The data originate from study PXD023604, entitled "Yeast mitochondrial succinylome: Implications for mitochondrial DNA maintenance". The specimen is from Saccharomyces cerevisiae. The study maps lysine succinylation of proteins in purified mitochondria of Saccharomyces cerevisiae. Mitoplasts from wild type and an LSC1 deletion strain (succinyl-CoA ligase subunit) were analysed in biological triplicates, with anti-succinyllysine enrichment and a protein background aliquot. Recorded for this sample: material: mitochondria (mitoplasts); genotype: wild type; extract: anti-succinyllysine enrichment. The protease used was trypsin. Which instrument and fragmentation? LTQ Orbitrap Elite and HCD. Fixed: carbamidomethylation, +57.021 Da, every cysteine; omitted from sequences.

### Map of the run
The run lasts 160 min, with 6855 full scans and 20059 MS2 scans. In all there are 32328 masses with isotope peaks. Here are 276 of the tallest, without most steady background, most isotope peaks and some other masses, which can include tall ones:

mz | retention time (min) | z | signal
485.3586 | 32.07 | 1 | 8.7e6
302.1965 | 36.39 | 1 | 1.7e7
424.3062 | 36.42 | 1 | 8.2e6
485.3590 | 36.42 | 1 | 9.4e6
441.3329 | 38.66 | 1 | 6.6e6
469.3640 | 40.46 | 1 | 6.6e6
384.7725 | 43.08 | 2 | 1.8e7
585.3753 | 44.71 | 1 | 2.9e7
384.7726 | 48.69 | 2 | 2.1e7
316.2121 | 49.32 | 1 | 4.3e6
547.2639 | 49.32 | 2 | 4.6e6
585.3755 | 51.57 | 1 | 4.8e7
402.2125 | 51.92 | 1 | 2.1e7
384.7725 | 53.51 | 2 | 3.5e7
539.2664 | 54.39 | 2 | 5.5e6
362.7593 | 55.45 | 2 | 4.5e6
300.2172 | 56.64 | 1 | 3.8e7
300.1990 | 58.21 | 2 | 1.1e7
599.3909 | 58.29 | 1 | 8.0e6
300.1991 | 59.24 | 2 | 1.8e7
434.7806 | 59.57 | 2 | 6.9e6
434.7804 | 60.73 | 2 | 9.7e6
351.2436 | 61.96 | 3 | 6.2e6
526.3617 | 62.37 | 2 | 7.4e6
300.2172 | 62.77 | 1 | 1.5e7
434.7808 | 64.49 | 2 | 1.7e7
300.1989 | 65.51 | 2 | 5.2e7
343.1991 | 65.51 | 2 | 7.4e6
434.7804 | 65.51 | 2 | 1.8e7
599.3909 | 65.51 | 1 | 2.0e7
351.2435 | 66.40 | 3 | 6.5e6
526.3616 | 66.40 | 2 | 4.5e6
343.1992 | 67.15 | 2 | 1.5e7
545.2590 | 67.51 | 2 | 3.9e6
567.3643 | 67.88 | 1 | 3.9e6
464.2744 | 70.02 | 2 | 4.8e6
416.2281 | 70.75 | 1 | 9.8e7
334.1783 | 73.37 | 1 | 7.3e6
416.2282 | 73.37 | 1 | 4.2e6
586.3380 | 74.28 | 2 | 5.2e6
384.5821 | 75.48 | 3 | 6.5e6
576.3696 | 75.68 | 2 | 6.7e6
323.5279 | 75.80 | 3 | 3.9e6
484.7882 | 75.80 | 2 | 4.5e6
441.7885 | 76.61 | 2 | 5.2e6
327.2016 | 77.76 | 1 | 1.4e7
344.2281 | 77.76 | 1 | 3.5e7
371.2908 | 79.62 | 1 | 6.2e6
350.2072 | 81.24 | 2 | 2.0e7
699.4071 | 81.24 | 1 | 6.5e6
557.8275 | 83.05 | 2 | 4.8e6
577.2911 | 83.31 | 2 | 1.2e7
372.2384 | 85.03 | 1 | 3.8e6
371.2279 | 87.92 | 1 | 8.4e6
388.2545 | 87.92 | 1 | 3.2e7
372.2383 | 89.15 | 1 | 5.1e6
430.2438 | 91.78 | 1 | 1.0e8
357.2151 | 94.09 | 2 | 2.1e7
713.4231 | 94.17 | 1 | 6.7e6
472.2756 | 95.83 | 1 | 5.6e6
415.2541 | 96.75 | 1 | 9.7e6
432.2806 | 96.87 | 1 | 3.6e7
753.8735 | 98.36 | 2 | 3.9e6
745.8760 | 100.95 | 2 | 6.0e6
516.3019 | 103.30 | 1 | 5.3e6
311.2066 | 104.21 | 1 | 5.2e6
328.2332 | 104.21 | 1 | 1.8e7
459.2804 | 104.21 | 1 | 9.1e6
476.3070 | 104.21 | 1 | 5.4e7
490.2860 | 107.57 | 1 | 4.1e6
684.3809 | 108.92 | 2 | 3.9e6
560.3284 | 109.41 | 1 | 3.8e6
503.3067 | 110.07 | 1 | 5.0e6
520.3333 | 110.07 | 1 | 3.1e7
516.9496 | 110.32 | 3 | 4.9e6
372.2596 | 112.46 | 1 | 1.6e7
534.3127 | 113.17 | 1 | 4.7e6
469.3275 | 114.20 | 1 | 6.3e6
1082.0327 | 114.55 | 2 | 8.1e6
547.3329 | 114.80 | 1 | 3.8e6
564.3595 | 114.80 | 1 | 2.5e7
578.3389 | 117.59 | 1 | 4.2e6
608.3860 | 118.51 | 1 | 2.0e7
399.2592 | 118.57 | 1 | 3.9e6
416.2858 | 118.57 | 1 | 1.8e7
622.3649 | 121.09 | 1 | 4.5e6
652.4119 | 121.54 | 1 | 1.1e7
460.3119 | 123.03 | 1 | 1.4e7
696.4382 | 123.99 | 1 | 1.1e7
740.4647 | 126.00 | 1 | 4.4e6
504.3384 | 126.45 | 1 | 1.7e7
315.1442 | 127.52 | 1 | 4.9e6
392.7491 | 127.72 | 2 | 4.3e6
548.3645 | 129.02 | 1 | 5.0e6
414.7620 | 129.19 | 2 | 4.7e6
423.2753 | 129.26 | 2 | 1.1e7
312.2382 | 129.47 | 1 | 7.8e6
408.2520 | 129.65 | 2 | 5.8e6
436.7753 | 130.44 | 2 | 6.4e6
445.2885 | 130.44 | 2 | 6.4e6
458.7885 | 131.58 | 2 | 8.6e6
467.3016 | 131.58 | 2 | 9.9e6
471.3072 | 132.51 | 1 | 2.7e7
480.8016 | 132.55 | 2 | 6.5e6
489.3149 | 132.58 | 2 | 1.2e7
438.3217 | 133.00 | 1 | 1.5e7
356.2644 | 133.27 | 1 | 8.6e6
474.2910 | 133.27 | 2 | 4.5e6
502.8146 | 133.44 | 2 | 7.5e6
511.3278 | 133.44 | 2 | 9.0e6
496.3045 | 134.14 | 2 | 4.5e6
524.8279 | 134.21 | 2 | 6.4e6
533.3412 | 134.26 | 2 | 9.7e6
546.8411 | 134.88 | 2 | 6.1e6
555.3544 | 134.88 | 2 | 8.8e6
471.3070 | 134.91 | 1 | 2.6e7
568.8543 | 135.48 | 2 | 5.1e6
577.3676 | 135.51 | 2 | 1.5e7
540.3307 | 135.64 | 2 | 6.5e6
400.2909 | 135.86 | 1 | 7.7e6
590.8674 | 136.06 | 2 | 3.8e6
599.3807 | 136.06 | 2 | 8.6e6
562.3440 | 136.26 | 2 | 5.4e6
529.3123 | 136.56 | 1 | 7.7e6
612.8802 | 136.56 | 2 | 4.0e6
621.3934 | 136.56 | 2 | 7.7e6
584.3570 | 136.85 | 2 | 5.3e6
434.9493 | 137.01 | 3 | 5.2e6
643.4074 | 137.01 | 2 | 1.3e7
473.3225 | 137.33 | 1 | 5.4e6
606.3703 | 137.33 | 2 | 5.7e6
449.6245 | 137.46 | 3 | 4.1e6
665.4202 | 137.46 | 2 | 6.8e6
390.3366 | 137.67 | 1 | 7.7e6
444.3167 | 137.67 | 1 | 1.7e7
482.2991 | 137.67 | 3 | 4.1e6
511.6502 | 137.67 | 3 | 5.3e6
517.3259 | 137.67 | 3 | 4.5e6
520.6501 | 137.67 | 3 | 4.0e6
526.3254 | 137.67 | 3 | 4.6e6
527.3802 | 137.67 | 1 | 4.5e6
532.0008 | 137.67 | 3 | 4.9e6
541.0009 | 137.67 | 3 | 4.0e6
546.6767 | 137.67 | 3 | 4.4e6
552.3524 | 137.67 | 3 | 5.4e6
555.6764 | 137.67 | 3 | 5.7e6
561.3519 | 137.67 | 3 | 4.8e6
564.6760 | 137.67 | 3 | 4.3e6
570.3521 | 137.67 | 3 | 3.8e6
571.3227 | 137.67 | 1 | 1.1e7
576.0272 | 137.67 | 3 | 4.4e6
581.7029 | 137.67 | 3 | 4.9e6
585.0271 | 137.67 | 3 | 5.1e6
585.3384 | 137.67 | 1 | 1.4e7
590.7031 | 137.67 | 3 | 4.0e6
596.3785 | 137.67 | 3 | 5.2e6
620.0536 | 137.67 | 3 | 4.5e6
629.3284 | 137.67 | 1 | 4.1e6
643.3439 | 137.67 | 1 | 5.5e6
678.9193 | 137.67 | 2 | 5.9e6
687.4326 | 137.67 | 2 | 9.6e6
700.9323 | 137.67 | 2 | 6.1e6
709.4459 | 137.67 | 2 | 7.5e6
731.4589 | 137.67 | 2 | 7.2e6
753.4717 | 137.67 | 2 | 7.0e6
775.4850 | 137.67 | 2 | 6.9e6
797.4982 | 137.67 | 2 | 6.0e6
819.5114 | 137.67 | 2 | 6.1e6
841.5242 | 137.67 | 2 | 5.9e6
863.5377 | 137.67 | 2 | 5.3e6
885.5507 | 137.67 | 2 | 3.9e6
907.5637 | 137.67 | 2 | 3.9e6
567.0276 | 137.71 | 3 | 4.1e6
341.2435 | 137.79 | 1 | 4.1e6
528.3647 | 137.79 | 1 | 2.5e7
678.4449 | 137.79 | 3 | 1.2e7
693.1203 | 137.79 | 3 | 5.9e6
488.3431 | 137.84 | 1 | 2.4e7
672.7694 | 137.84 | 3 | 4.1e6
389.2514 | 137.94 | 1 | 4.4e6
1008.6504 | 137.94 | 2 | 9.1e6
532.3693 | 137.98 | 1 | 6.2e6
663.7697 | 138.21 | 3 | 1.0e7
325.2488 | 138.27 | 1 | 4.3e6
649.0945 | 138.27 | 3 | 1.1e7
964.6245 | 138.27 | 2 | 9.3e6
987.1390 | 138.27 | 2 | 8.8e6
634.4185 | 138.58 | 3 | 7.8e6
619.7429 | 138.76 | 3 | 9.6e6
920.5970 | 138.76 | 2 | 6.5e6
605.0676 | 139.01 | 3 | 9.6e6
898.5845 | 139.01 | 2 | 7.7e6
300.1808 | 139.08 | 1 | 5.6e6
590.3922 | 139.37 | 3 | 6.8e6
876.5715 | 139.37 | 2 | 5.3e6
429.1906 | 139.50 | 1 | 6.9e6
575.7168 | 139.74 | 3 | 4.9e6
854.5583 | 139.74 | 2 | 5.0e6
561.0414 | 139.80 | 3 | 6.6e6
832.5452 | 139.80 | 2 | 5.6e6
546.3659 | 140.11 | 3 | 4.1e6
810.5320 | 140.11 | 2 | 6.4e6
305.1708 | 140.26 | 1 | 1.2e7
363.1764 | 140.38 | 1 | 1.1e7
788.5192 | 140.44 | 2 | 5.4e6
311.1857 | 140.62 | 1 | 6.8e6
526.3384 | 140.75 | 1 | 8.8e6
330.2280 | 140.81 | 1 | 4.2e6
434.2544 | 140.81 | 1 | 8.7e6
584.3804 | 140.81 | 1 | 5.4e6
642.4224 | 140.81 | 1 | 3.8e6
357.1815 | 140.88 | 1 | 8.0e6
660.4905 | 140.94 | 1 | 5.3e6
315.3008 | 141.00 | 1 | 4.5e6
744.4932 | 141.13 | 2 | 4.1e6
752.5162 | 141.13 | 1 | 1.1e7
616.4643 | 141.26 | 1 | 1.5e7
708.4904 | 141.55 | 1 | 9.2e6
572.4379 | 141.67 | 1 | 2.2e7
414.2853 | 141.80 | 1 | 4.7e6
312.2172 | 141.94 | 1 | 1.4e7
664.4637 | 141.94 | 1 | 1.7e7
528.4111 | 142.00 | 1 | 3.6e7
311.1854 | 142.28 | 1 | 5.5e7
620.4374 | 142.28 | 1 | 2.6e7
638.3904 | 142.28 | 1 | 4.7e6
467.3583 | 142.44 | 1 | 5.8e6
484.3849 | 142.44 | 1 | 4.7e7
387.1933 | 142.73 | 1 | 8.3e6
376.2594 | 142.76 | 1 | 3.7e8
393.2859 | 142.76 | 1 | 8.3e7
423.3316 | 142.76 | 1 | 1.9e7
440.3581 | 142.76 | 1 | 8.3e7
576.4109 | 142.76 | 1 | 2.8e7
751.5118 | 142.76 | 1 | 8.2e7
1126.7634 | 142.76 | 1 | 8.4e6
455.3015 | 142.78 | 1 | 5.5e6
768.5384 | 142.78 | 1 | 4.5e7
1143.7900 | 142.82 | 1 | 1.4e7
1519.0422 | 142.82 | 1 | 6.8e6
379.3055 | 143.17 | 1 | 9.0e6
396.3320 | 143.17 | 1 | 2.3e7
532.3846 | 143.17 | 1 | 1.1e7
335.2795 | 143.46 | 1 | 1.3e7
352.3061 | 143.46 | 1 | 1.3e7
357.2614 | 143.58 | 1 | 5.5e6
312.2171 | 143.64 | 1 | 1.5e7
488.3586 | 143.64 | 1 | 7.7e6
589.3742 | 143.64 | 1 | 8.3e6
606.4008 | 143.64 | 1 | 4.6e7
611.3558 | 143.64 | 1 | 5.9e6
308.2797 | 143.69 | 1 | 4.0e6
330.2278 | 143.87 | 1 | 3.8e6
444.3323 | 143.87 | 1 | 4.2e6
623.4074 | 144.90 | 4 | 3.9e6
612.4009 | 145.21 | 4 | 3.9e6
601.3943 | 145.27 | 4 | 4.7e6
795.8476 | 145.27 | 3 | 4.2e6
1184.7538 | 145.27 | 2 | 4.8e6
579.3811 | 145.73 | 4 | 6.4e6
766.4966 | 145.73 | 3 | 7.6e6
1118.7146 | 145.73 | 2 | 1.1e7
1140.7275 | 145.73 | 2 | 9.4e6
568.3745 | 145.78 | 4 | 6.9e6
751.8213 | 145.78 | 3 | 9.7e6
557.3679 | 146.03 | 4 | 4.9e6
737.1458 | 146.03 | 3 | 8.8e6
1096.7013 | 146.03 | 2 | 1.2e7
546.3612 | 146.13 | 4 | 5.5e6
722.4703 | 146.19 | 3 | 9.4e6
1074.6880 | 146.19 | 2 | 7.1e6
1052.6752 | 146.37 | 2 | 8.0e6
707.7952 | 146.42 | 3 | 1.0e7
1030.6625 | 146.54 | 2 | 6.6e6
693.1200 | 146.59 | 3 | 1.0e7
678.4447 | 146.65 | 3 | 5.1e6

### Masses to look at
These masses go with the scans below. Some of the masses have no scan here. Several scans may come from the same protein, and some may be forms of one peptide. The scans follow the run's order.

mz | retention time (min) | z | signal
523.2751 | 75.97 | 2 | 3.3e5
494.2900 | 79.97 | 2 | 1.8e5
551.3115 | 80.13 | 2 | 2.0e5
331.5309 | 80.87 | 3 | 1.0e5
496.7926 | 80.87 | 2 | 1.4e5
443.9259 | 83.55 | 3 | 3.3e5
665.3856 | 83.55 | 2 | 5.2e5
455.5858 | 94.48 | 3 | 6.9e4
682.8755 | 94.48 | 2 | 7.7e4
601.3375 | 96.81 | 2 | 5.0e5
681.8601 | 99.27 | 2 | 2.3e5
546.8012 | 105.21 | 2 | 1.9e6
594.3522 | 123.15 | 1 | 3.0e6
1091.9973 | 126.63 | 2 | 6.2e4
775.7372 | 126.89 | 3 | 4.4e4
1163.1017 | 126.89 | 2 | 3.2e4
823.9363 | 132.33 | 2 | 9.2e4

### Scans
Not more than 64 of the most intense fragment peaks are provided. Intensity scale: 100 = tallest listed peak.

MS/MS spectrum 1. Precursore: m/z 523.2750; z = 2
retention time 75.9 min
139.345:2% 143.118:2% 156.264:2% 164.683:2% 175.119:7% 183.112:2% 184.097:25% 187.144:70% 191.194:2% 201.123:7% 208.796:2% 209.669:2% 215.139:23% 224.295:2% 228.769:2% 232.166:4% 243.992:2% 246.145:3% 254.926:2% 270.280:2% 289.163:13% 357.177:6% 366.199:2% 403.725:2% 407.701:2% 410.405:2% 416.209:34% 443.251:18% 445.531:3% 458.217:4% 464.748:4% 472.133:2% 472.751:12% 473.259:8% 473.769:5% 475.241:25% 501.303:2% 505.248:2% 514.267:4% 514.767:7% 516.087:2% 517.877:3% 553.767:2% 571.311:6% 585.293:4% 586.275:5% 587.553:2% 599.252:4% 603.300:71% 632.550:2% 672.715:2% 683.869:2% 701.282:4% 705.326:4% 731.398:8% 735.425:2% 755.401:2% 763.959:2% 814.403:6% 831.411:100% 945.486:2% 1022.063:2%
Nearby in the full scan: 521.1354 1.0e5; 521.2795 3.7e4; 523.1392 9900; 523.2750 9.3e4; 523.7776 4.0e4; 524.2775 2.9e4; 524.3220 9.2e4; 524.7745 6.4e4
Candidate peptides:
  TLK(succ)QWNR, probability 0.90
Source protein: Cytochrome b-c1 complex subunit 1, mitochondrial (COR1, P07256)
Assignments:
y1 175.12
a2 187.14
b2 215.14
y2 289.16
internal K(succ)Q 357.18
y5-NH3 2+ 407.70
y5 2+ 416.21
b3 443.25
y3-NH3 458.22
y6 2+ 472.75
y3 475.24
p-H2O 2+ 514.27
p-NH3 2+ 514.77
b4 571.31
y4-H2O 585.29
y4-NH3 586.28
y4 603.30
y5 831.41

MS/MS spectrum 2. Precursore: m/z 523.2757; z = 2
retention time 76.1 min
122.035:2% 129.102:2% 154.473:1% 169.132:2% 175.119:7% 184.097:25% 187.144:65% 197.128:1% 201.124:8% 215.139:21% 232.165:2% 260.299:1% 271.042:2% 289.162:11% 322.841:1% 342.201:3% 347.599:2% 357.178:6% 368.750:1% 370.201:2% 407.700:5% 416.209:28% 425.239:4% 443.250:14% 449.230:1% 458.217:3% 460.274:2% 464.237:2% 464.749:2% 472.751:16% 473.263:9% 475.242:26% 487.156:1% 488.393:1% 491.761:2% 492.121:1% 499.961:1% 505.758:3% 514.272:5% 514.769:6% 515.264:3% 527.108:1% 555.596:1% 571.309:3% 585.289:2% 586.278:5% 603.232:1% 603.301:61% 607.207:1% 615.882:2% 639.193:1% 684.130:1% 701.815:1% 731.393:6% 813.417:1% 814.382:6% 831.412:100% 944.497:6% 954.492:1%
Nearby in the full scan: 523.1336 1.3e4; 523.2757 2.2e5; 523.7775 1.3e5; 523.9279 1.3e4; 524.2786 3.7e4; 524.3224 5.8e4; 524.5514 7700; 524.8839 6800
The same precursor as scan 1 and at about the same time. Shared peaks include scan 1's b4, y1, y2, y3, y4, y5, y5 2+ and y6 2+.
Candidate peptides:
  TLK(succ)QWNR, probability 0.90
Source protein: Cytochrome b-c1 complex subunit 1, mitochondrial (COR1, P07256)
Assignments:
y1 175.12
a2 187.14
b2-H2O 197.13
b2 215.14
y2 289.16
internal LK(succ) 342.20
internal K(succ)Q 357.18
y5-NH3 2+ 407.70
y5 2+ 416.21
b3-H2O 425.24
b3 443.25
y3-NH3 458.22
y6-NH3 2+ 464.24
y6 2+ 472.75
y3 475.24
p-H2O 2+ 514.27
p-H2O 2+ isotope 514.77
b4 571.31
y4-H2O 585.29
y4-NH3 586.28
y4 603.30
y5-NH3 814.38
y5 831.41
y6 944.50

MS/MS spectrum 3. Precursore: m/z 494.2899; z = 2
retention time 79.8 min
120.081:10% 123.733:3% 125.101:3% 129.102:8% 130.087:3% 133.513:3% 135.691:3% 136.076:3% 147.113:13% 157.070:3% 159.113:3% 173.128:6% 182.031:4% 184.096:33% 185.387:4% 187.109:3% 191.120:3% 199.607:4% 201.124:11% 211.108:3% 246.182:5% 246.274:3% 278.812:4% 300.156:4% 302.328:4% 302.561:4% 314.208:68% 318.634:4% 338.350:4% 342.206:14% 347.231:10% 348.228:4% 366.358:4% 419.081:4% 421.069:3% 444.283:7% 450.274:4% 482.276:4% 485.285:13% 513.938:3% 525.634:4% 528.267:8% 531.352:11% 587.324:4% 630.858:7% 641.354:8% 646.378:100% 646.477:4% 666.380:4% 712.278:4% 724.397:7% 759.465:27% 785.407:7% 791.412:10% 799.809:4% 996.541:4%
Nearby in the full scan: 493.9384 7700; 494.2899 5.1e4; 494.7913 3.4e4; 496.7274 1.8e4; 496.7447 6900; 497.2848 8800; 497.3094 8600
Candidate peptides:
  K(succ)IDAITVK, probability 0.99
Source protein: Cytochrome b-c1 complex subunit 1, mitochondrial (COR1, P07256)
Assignments:
y1-H2O 129.10
y1-NH3 130.09
y1 147.11
a1 201.12
y2 246.18
internal IDA 300.16
a2 314.21
b2 342.21
y3 347.23
p-H2O 2+ 485.29
b4 528.27
y5 531.35
b5 641.35
y6 646.38
b6-H2O 724.40
y7 759.47

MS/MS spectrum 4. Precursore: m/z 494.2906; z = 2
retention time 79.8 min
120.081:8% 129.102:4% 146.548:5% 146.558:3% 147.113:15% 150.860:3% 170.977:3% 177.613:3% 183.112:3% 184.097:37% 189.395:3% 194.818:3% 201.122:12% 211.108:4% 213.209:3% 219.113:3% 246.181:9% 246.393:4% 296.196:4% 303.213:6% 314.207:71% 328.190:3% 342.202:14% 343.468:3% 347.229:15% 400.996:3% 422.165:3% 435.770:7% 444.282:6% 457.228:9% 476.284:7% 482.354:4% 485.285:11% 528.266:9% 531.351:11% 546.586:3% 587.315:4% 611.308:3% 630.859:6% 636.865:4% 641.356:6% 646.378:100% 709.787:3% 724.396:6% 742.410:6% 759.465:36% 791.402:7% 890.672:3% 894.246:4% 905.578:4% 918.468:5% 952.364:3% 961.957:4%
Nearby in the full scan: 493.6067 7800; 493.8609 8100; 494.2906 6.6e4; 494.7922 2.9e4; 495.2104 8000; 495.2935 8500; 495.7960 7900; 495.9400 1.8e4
Same precursor as scan 3 and at about the same time. Recurring here: that scan's b4, b5, y1, y2, y3, y5, y6 and y7.
Candidate peptides:
  K(succ)IDAITVK, probability 0.99
Source protein: Cytochrome b-c1 complex subunit 1, mitochondrial (COR1, P07256)
Assignments:
y1-H2O 129.10
y1 147.11
a1 201.12
y2 246.18
a2 314.21
b2 342.20
y3 347.23
b3 457.23
p-H2O 2+ 485.29
b4 528.27
y5 531.35
b5 641.36
y6 646.38
b6-H2O 724.40
b6 742.41
y7 759.47

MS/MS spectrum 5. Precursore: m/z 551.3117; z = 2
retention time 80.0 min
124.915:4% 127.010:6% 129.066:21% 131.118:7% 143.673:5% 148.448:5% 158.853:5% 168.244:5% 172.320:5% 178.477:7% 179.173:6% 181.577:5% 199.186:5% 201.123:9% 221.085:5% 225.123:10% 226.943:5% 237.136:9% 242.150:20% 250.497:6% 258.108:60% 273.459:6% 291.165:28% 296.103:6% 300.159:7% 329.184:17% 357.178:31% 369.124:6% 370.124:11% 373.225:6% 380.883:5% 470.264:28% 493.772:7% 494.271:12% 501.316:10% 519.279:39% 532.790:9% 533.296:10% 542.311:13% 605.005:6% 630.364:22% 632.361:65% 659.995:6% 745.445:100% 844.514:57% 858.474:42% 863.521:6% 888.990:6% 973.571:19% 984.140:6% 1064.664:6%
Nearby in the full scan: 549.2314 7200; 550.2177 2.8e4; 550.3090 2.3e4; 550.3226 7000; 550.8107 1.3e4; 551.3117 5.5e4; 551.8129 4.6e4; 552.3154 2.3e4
Candidate peptides:
  GAEVLIK(succ)GSK, probability 0.85
  something else, probability 0.15
Source protein: Cytochrome b-c1 complex subunit 1, mitochondrial (COR1, P07256)
Assignments:
b2 129.07
b3 258.11
y3 291.17
a4 329.18
b4 357.18
y6 2+ 373.23
b5 470.26
y4 519.28
p-H2O 2+ 542.31
y5 632.36
y6 745.45
y7 844.51

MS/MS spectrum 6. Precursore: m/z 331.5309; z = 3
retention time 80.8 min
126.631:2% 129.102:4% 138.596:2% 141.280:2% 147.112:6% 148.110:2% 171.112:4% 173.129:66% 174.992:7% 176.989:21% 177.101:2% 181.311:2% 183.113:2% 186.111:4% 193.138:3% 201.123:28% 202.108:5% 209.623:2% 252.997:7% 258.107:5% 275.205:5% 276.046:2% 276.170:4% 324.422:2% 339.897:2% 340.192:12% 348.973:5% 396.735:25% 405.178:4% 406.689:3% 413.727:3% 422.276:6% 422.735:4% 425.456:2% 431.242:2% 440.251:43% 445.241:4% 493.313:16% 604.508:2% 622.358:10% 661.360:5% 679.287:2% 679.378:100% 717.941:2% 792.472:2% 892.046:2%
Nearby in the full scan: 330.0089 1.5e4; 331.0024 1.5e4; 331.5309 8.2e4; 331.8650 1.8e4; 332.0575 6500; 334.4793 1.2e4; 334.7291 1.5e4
Candidate peptides:
  LSLGEAFKK, probability 0.99
Source protein: Cytochrome b-c1 complex subunit 1, mitochondrial (COR1, P07256)
Assignments:
y1-H2O 129.10
y1 147.11
internal LG 171.11
a2 173.13
b2-H2O 183.11
b2 201.12
internal GEA 258.11
y2 275.21
internal FK 276.17
y6 2+ 340.19
y7 2+ 396.74
internal GEAF 405.18
y3 422.28
y8-H2O 2+ 431.24
y8 2+ 440.25
y4 493.31
y5 622.36
y6 679.38

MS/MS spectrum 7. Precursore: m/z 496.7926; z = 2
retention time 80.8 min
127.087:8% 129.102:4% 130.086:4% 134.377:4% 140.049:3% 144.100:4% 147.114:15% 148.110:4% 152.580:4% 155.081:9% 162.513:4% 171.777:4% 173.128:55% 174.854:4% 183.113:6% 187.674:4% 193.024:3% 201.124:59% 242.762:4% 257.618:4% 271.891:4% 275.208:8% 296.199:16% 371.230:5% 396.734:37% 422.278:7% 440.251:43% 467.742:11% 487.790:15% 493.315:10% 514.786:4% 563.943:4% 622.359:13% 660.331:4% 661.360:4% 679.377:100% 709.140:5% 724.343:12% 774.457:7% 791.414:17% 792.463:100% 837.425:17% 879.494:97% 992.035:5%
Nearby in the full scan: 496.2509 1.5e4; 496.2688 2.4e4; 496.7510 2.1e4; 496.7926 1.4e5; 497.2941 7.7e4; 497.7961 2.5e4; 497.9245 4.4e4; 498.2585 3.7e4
Same neutral mass as scan 6, in a different charge state and at about the same time. Shared peaks include scan 6's y1, y2, y3, y4, y5, y6, y7 2+ and y8 2+.
Candidate peptides:
  LSLGEAFKK, probability 0.99
Source protein: Cytochrome b-c1 complex subunit 1, mitochondrial (COR1, P07256)
Assignments:
y1-H2O 129.10
y1-NH3 130.09
y1 147.11
a2 173.13
b2-H2O 183.11
b2 201.12
y2 275.21
b3-H2O 296.20
b4 371.23
y7 2+ 396.73
y3 422.28
y8 2+ 440.25
p-H2O 2+ 487.79
y4 493.32
y5 622.36
y6-H2O 661.36
y6 679.38
y7-H2O 774.46
y7 792.46
y8 879.49

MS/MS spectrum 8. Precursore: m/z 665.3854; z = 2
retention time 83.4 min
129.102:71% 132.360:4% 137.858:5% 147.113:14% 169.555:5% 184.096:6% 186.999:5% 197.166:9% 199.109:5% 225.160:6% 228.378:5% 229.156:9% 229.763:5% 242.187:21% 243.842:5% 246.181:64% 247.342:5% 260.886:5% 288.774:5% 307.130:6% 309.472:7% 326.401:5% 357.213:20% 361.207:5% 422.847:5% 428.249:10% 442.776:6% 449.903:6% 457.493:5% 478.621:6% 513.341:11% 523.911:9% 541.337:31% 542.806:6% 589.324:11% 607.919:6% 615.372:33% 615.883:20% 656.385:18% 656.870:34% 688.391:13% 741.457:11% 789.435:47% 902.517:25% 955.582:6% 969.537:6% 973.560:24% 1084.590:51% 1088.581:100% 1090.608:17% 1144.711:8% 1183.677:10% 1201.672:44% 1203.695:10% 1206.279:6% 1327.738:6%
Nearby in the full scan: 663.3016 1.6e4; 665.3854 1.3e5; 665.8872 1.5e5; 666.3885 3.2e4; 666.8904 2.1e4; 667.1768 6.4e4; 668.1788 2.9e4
Against scan 4, this peptide measures about 342.19 Da heavier. Shared peaks include scan 4's y1 and y2. Shifted by that mass: that scan's b6 to 1084.59 (b9 here).
Candidate peptides:
  KIDAITVK(succ)DVK, probability 0.99
Source protein: Cytochrome b-c1 complex subunit 1, mitochondrial (COR1, P07256)
Assignments:
y1-H2O 129.10
y1 147.11
b2-NH3 225.16
y2-NH3 229.16
b2 242.19
y2 246.18
b3 357.21
y3 361.21
b4 428.25
a5 513.34
b5 541.34
b9 2+ 542.81
y4 589.32
p-H2O 2+ 656.39
p-NH3 2+ 656.87
y5 688.39
b7 741.46
y6 789.44
y7 902.52
y8 973.56
b9 1084.59
y9 1088.58
b10 1183.68
y10 1201.67

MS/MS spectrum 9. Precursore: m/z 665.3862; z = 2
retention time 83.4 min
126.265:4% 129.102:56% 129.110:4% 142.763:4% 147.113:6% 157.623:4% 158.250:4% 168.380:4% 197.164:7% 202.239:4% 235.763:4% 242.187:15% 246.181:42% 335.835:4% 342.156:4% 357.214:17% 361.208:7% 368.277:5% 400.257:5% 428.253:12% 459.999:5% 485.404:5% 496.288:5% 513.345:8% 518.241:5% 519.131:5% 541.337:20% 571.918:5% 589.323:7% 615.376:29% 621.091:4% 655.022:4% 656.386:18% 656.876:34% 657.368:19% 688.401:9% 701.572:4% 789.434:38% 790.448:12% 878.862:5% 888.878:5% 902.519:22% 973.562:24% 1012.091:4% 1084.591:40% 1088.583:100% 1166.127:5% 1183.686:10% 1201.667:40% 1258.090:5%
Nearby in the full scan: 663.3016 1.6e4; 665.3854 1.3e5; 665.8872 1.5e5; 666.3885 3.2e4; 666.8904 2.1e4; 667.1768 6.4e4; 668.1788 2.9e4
Same precursor as scan 8 and at about the same time. Recurring here: scan 8's y2, y3, y4, y6, y7, y8, y9 and y10.
Candidate peptides:
  KIDAITVK(succ)DVK, probability 0.99
Source protein: Cytochrome b-c1 complex subunit 1, mitochondrial (COR1, P07256)
Assignments:
y1-H2O 129.10
y1 147.11
b2 242.19
y2 246.18
b3 357.21
y3 361.21
a4 400.26
b4 428.25
b5 541.34
y4 589.32
p-H2O 2+ 656.39
p-NH3 2+ 656.88
y6 789.43
y7 902.52
y8 973.56
b9 1084.59
y9 1088.58
y10 1201.67

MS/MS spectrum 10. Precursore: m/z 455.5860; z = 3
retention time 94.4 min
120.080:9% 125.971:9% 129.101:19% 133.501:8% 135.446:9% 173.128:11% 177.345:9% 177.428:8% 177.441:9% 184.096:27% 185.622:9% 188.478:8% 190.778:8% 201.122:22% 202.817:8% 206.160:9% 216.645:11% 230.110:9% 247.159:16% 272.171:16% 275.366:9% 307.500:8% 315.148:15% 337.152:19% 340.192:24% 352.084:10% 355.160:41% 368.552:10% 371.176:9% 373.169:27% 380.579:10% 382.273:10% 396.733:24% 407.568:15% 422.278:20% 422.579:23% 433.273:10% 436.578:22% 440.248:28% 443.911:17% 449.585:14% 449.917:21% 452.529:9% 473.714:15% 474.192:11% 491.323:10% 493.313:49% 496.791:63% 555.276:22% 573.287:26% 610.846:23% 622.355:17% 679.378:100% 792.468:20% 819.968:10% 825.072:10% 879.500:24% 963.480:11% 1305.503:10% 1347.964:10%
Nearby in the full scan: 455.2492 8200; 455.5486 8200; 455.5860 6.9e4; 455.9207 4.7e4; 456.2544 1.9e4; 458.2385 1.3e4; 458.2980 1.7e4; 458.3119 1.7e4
Against scan 6, this peptide measures about 372.17 Da heavier. The peaks in common include scan 6's y3, y4, y5, y6, y6 2+, y7 2+ and y8 2+. Moved by the same mass: that scan's b2 to 573.29 (b5 here).
Candidate peptides:
  GSK(succ)LSLGEAFKK, probability 0.99
Source protein: Cytochrome b-c1 complex subunit 1, mitochondrial (COR1, P07256)
Assignments:
imm. F 120.08
y1-H2O 129.10
internal LS-CO 173.13
internal LS 201.12
y4 2+ 247.16
y6 2+ 340.19
b3-H2O 355.16
b3 373.17
y7 2+ 396.73
y10 3+ 407.57
y3 422.28
y11 3+ 436.58
y8 2+ 440.25
p-H2O 3+ 449.59
p-H2O 3+ isotope 449.92
y4 493.31
y9 2+ 496.79
b5-H2O 555.28
b5 573.29
y10 2+ 610.85
y5 622.36
y6 679.38
y7 792.47
y8 879.50

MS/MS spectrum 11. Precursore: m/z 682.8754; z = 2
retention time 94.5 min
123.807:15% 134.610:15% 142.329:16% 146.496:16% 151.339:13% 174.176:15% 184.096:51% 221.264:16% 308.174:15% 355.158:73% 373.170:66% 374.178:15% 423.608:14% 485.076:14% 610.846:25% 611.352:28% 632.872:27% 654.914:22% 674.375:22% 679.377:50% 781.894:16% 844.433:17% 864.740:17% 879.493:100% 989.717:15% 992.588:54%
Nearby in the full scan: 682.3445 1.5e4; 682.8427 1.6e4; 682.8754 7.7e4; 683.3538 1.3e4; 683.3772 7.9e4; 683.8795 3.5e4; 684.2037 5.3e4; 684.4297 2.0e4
The same neutral mass as scan 10, in a different charge state and at about the same time. The peaks in common include scan 10's b3, y6, y8 and y10 2+.
Candidate peptides:
  GSK(succ)LSLGEAFKK, probability 0.90
Source protein: Cytochrome b-c1 complex subunit 1, mitochondrial (COR1, P07256)
Assignments:
b3-H2O 355.16
b3 373.17
y10 2+ 610.85
y10 2+ isotope 611.35
y6 679.38
y8 879.49
y9 992.59

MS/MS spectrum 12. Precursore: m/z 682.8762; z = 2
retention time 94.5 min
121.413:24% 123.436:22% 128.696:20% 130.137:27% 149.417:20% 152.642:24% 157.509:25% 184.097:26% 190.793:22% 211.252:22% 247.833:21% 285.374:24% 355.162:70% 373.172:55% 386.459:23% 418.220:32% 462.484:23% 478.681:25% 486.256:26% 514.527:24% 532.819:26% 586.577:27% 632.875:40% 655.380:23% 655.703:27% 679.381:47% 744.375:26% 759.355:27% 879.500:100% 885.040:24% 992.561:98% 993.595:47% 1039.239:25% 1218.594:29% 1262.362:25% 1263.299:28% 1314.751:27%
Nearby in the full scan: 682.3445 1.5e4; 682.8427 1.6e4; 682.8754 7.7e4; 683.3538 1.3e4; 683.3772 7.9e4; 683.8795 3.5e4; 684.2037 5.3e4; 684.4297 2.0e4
Same precursor as scan 11 and at about the same time. Shared peaks include that scan's b3, y6 and y8.
Candidate peptides:
  GSK(succ)LSLGEAFKK, probability 0.90
Source protein: Cytochrome b-c1 complex subunit 1, mitochondrial (COR1, P07256)
Assignments:
b3-H2O 355.16
b3 373.17
b4 486.26
y6 679.38
y8 879.50
y9 992.56

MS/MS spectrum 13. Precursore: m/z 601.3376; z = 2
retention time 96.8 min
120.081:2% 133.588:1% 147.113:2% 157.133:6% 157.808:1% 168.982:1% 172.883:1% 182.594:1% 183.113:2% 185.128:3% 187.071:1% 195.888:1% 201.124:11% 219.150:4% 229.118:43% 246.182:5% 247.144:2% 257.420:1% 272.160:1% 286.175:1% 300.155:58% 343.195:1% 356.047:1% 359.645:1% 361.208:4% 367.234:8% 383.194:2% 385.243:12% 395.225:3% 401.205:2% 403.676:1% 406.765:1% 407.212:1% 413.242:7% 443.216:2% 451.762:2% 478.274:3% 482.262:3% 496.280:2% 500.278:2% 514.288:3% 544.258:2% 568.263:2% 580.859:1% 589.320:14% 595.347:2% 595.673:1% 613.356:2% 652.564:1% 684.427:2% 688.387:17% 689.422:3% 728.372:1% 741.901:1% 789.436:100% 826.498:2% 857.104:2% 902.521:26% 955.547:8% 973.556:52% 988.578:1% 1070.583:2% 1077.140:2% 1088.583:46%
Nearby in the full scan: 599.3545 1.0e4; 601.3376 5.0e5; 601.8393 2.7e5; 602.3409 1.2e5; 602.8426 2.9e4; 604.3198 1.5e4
Compared with scan 8, this peptide measures about 128.10 Da lighter. Recurring here: scan 8's y2, y3, y4, y5, y6, y7, y8 and y9. Moved by the same mass: that scan's b3 to 229.12 (b2 here), b4 to 300.16 (b3 here), b5 to 413.24 (b4 here), b7 to 613.36 (b6 here).
Candidate peptides:
  IDAITVK(succ)DVK, probability 0.99
Source protein: Cytochrome b-c1 complex subunit 1, mitochondrial (COR1, P07256)
Assignments:
y1 147.11
internal AI-CO 157.13
internal AI 185.13
internal DA 187.07
a2 201.12
b2 229.12
y2 246.18
a3 272.16
internal AIT 286.18
b3 300.16
y3-H2O 343.20
y3 361.21
a4 385.24
y6 2+ 395.23
internal DAIT 401.21
b4 413.24
internal VK(succ)D 443.22
y7 2+ 451.76
y8-H2O 2+ 478.27
b5-H2O 496.28
b5 514.29
internal TVK(succ)D 544.26
y4 589.32
b6-H2O 595.35
b6 613.36
y5 688.39
y6 789.44
y7 902.52
y8-H2O 955.55
y8 973.56
y9-H2O 1070.58
y9 1088.58

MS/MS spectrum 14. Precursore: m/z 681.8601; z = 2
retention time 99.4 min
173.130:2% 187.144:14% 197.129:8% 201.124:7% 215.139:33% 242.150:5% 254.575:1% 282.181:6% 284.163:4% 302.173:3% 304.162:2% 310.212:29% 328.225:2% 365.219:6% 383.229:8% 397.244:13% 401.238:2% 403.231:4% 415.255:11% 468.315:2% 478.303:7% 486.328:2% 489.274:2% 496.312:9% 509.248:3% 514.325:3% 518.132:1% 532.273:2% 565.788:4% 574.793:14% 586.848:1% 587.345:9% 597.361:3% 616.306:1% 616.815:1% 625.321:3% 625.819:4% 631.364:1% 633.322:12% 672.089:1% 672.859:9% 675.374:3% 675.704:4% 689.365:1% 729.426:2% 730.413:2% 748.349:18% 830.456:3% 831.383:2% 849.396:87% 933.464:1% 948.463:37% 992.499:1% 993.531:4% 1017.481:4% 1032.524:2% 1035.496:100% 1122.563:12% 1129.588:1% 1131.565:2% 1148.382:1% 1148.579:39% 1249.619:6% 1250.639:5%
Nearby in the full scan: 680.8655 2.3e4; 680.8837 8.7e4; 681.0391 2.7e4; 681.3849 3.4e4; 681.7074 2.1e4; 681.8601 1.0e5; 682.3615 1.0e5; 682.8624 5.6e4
Candidate peptides:
  LTISVTDTEVER, probability 0.99
Source protein: Cytochrome b-c1 complex subunit 1, mitochondrial (COR1, P07256)
Assignments:
internal IS-CO 173.13
a2 187.14
b2-H2O 197.13
internal IS 201.12
b2 215.14
internal TIS-H2O 284.16
internal TIS 302.17
y2 304.16
b3-H2O 310.21
b3 328.23
b4-H2O 397.24
internal TISV 401.24
y3 403.23
b4 415.26
a5 486.33
b5-H2O 496.31
y9-H2O 2+ 509.25
b5 514.33
y4 532.27
y10-H2O 2+ 565.79
y10 2+ 574.79
b6-H2O 597.36
y11 2+ 625.32
y11 2+ isotope 625.82
y5 633.32
p-H2O 2+ 672.86
y6 748.35
y7-H2O 831.38
y7 849.40
y8 948.46
y9-H2O 1017.48
y9 1035.50
y10-NH3 1131.57
y10 1148.58
y11 1249.62

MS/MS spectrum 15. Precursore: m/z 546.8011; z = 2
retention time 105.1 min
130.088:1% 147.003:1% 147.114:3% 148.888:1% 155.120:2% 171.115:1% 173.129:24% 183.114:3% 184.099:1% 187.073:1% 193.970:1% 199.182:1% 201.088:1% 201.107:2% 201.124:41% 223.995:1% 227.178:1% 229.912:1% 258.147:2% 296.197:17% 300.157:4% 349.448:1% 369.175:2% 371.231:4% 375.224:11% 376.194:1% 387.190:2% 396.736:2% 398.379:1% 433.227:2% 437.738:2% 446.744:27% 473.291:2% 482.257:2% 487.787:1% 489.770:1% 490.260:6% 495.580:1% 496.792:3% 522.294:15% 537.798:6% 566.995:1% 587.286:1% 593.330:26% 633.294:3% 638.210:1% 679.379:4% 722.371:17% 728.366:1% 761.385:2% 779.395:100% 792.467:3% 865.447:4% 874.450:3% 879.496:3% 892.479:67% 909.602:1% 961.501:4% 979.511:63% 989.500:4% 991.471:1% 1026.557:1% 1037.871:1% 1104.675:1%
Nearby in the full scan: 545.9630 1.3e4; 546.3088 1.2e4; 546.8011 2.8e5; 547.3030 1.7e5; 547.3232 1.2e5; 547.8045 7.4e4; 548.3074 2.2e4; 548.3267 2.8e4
Against scan 6, this peptide measures about 100.02 Da heavier. Shared peaks include that scan's b2 and y1. Shifted by that mass: that scan's y2 to 375.22, y3 to 522.29, y4 to 593.33, y5 to 722.37, y6 to 779.40.
Candidate peptides:
  LSLGEAFK(succ)K, probability 0.90
  LSLGEAFKK(succ), probability 0.05
Source protein: Cytochrome b-c1 complex subunit 1, mitochondrial (COR1, P07256)
Assignments under the best match:
y1-NH3 130.09
y1 147.11
internal LG 171.12
a2 173.13
b2-H2O 183.11
internal GE 187.07
internal EA 201.09
b2 201.12
internal SLG 258.15
b3-H2O 296.20
internal LGE 300.16
b4 371.23
y2 375.22
internal SLGE 387.19
y7-H2O 2+ 437.74
y7 2+ 446.74
b5-H2O 482.26
y8 2+ 490.26
y3 522.29
p-H2O 2+ 537.80
y4 593.33
y5 722.37
y6-H2O 761.39
y6 779.40
y7 892.48
y8-H2O 961.50
y8 979.51

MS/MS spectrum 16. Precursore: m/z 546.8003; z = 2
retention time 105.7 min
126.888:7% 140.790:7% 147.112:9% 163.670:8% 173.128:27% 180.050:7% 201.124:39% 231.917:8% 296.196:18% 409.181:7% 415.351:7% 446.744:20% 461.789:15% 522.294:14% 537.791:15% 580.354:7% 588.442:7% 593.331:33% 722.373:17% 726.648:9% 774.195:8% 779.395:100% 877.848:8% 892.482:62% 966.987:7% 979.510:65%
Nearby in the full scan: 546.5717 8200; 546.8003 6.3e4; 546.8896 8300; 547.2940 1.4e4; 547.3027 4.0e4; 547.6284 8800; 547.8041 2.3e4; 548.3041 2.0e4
The same precursor as scan 15. Shared peaks include that scan's y1, y3, y4, y5, y6, y7, y7 2+ and y8.
Candidate peptides:
  LSLGEAFK(succ)K, probability 0.75
  LSLGEAFKK(succ), probability 0.25
Source protein: Cytochrome b-c1 complex subunit 1, mitochondrial (COR1, P07256)
Assignments under the best match:
y1 147.11
a2 173.13
b2 201.12
b3-H2O 296.20
y7 2+ 446.74
y3 522.29
y4 593.33
y5 722.37
y6 779.40
y7 892.48
y8 979.51

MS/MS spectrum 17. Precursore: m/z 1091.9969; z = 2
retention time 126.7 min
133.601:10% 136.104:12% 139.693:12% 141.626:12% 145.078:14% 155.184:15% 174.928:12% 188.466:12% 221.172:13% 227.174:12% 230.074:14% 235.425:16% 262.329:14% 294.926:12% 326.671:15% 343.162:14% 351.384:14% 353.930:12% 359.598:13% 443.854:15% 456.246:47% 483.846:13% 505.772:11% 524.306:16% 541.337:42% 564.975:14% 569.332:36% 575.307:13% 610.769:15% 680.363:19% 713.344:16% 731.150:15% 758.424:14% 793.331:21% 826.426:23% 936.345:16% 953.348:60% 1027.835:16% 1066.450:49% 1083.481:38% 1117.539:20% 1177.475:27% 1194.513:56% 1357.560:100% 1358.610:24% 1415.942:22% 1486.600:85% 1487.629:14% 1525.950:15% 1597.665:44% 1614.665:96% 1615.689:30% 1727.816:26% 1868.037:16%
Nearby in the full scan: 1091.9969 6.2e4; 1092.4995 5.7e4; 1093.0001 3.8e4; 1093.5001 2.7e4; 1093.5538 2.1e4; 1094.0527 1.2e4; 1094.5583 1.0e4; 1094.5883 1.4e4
Candidate peptides:
  LLDNIQEYQLCDNFNHF, probability 0.99
Source protein: Cytochrome b-c1 complex subunit 1, mitochondrial (COR1, P07256)
Assignments:
b2 227.17
internal LDN 343.16
b4 456.25
a5 541.34
b5 569.33
b6-NH3 680.36
y6 793.33
b7 826.43
y7-NH3 936.35
y7 953.35
y8 1066.45
p-NH3 2+ 1083.48
b9 1117.54
y9-NH3 1177.48
y9 1194.51
y10 1357.56
y11 1486.60
y12-NH3 1597.67
y12 1614.67

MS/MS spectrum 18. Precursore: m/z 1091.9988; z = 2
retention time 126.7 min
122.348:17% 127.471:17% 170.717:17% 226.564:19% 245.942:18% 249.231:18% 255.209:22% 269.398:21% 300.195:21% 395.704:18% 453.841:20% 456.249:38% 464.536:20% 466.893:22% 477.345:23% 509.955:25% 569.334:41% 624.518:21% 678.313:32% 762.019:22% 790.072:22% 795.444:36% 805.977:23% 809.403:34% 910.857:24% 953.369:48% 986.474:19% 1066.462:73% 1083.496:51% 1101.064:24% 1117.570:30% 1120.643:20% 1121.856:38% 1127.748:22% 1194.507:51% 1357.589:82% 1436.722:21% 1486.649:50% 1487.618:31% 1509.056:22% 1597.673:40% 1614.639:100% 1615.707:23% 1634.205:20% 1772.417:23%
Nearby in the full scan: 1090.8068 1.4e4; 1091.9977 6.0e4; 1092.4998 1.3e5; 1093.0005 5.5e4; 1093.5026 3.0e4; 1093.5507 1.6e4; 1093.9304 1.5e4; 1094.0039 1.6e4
Same precursor as scan 17 and at about the same time. The peaks in common include scan 17's b4, b5, y7, y8, y9, y10 and y12.
Candidate peptides:
  LLDNIQEYQLCDNFNHF, probability 0.90
Source protein: Cytochrome b-c1 complex subunit 1, mitochondrial (COR1, P07256)
Assignments:
b4 456.25
b5 569.33
y5 678.31
b7-NH3 809.40
y7 953.37
y8 1066.46
p-NH3 2+ 1083.50
b9 1117.57
y9 1194.51
y10 1357.59
y11 1486.65
y12-NH3 1597.67
y12 1614.64

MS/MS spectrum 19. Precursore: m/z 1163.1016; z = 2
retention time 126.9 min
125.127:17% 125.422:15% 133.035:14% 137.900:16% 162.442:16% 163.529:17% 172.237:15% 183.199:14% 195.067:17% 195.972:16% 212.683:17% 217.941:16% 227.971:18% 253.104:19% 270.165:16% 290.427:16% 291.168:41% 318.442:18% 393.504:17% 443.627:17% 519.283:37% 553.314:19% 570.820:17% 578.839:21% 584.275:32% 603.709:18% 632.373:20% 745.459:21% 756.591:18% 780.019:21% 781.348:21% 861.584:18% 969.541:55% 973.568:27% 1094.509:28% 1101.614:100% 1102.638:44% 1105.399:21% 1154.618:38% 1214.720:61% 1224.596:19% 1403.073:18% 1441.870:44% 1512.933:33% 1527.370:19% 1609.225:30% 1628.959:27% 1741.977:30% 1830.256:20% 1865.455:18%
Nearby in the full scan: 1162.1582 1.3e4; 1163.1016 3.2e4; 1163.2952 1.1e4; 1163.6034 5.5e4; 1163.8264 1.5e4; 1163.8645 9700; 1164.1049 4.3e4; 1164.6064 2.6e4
Candidate peptides:
  ESGNPVNDANLLGAEVLIK(succ)GSK, probability 0.40
  something else, probability 0.60
Source protein: Cytochrome b-c1 complex subunit 1, mitochondrial (COR1, P07256), if the peptide is right
Assignments:
y3 291.17
y4 519.28
b6 584.28
y5 632.37
y6 745.46
y18 2+ 969.54
y8 973.57
b11-NH3 1094.51
y10 1101.61
p-NH3 2+ 1154.62
y11 1214.72
b12 1224.60
y13 1441.87
y16 1741.98

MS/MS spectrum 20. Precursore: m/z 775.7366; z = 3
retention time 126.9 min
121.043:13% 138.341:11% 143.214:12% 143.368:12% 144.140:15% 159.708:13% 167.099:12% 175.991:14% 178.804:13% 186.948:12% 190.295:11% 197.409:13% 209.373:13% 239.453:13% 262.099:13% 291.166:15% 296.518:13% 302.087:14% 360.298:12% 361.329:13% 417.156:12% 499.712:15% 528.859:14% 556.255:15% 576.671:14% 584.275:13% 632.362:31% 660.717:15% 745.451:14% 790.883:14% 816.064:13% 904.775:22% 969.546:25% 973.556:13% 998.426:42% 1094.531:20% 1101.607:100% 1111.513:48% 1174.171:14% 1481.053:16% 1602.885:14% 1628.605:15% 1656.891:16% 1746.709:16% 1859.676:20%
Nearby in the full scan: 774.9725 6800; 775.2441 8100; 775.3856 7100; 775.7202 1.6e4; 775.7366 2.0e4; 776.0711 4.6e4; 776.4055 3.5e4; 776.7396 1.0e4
Candidate peptides:
  ESGNPVNDANLLGAEVLIK(succ)GSK, probability 0.25
  ESGNPVNDANLLGAEVLIKGSK(succ), probability 0.10
  something else, probability 0.65
Source protein: Cytochrome b-c1 complex subunit 1, mitochondrial (COR1, P07256), if the peptide is right
Assignments under the best match:
y3 291.17
b6 584.28
y5 632.36
y6 745.45
y18 2+ 969.55
y8 973.56
b10 998.43
y10 1101.61
b11 1111.51

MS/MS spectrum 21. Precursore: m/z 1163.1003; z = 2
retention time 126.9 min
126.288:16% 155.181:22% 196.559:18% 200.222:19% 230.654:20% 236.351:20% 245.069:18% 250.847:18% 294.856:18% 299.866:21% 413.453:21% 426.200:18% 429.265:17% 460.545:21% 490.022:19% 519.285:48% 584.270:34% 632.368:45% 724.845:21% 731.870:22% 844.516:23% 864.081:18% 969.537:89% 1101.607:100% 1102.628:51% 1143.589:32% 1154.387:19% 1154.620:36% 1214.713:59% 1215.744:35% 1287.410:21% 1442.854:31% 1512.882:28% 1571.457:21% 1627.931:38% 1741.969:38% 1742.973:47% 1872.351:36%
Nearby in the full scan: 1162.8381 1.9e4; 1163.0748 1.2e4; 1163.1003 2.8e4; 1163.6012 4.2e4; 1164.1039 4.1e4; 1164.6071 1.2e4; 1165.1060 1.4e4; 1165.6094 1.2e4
Candidate peptides:
  ESGNPVNDANLLGAEVLIK(succ)GSK, probability 0.25
  ESGNPVNDANLLGAEVLIKGSK(succ), probability 0.15
  something else, probability 0.60
Source protein: Cytochrome b-c1 complex subunit 1, mitochondrial (COR1, P07256), if the peptide is right
Assignments under the best match:
internal PVND 426.20
y4 519.29
b6 584.27
y5 632.37
y7 844.52
y18 2+ 969.54
y10 1101.61
y11 1214.71
y14 1512.88
y15 1627.93
y16 1741.97
y16 isotope 1742.97

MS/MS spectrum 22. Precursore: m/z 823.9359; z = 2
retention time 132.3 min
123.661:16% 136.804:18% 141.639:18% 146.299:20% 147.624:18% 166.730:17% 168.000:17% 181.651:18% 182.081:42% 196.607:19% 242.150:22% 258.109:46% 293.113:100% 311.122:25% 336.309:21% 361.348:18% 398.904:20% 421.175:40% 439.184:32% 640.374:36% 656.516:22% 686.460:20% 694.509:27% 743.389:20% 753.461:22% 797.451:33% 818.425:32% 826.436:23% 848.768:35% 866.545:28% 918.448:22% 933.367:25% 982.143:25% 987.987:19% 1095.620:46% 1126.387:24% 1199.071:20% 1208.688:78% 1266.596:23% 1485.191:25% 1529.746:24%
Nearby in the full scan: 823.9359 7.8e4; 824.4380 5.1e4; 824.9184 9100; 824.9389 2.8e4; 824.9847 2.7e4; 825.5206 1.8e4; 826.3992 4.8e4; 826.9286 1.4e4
Candidate peptides:
  LQGIK(succ)LLDNIQEY, probability 0.90
Source protein: Cytochrome b-c1 complex subunit 1, mitochondrial (COR1, P07256)
Assignments:
y1 182.08
b2 242.15
internal QE 258.11
y2-H2O 293.11
y2 311.12
y3-H2O 421.18
y3 439.18
b5 640.37
b6 753.46
b7 866.55
b9 1095.62
b10 1208.69

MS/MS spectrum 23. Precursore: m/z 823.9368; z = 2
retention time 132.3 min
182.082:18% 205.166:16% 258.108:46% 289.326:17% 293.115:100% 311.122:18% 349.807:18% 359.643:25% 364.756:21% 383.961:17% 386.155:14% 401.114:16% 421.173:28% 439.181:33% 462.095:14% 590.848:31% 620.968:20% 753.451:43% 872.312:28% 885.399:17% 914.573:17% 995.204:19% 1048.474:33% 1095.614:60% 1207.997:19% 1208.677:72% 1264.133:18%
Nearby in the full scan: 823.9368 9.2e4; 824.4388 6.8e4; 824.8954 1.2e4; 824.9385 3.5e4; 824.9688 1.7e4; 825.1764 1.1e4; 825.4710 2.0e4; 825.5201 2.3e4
Candidate peptides:
  LQGIK(succ)LLDNIQEY, probability 0.40
  something else, probability 0.60
Source protein: Cytochrome b-c1 complex subunit 1, mitochondrial (COR1, P07256), if the peptide is right
Assignments:
y1 182.08
internal QE 258.11
y2-H2O 293.12
y2 311.12
y3-H2O 421.17
y3 439.18
b6 753.45
b9 1095.61
b10 1208.68

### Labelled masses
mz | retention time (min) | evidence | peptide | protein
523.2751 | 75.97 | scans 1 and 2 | TLK(succ)QWNR | COR1
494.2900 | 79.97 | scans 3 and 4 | K(succ)IDAITVK | COR1
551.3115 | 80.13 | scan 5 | GAEVLIK(succ)GSK | COR1
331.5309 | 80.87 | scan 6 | LSLGEAFKK | COR1
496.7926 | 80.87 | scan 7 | LSLGEAFKK | COR1
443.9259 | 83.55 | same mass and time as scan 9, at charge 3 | KIDAITVK(succ)DVK | COR1
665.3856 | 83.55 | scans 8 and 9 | KIDAITVK(succ)DVK | COR1
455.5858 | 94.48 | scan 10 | GSK(succ)LSLGEAFKK | COR1
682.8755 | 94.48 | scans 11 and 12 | GSK(succ)LSLGEAFKK | COR1
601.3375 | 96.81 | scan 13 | IDAITVK(succ)DVK | COR1
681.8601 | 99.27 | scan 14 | LTISVTDTEVER | COR1
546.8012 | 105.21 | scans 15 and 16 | LSLGEAFK(succ)K (site uncertain) | COR1
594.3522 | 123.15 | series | likely an ethoxylated polymer, in a series with steps of C2H4O | -
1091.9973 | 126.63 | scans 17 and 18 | LLDNIQEYQLCDNFNHF | COR1
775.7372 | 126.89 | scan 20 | ESGNPVNDANLLGAEVLIK(succ)GSK (only a guess) | COR1, if the peptide is right
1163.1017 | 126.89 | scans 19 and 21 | ESGNPVNDANLLGAEVLIK(succ)GSK (only a guess) | COR1, if the peptide is right
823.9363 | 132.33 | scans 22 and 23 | LQGIK(succ)LLDNIQEY | COR1

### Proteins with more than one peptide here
- Scans 1, 2, 3, 4, 5, 6, 7, 8, 9, 10, 11, 12, 13, 14, 15, 16, 17, 18 and 22: 10 peptides of Cytochrome b-c1 complex subunit 1, mitochondrial (COR1, P07256). These scans cover residues 297-318, 347-365 and 391-419 of its 457 residues. Scans 19, 20, 21 and 23 may belong here too.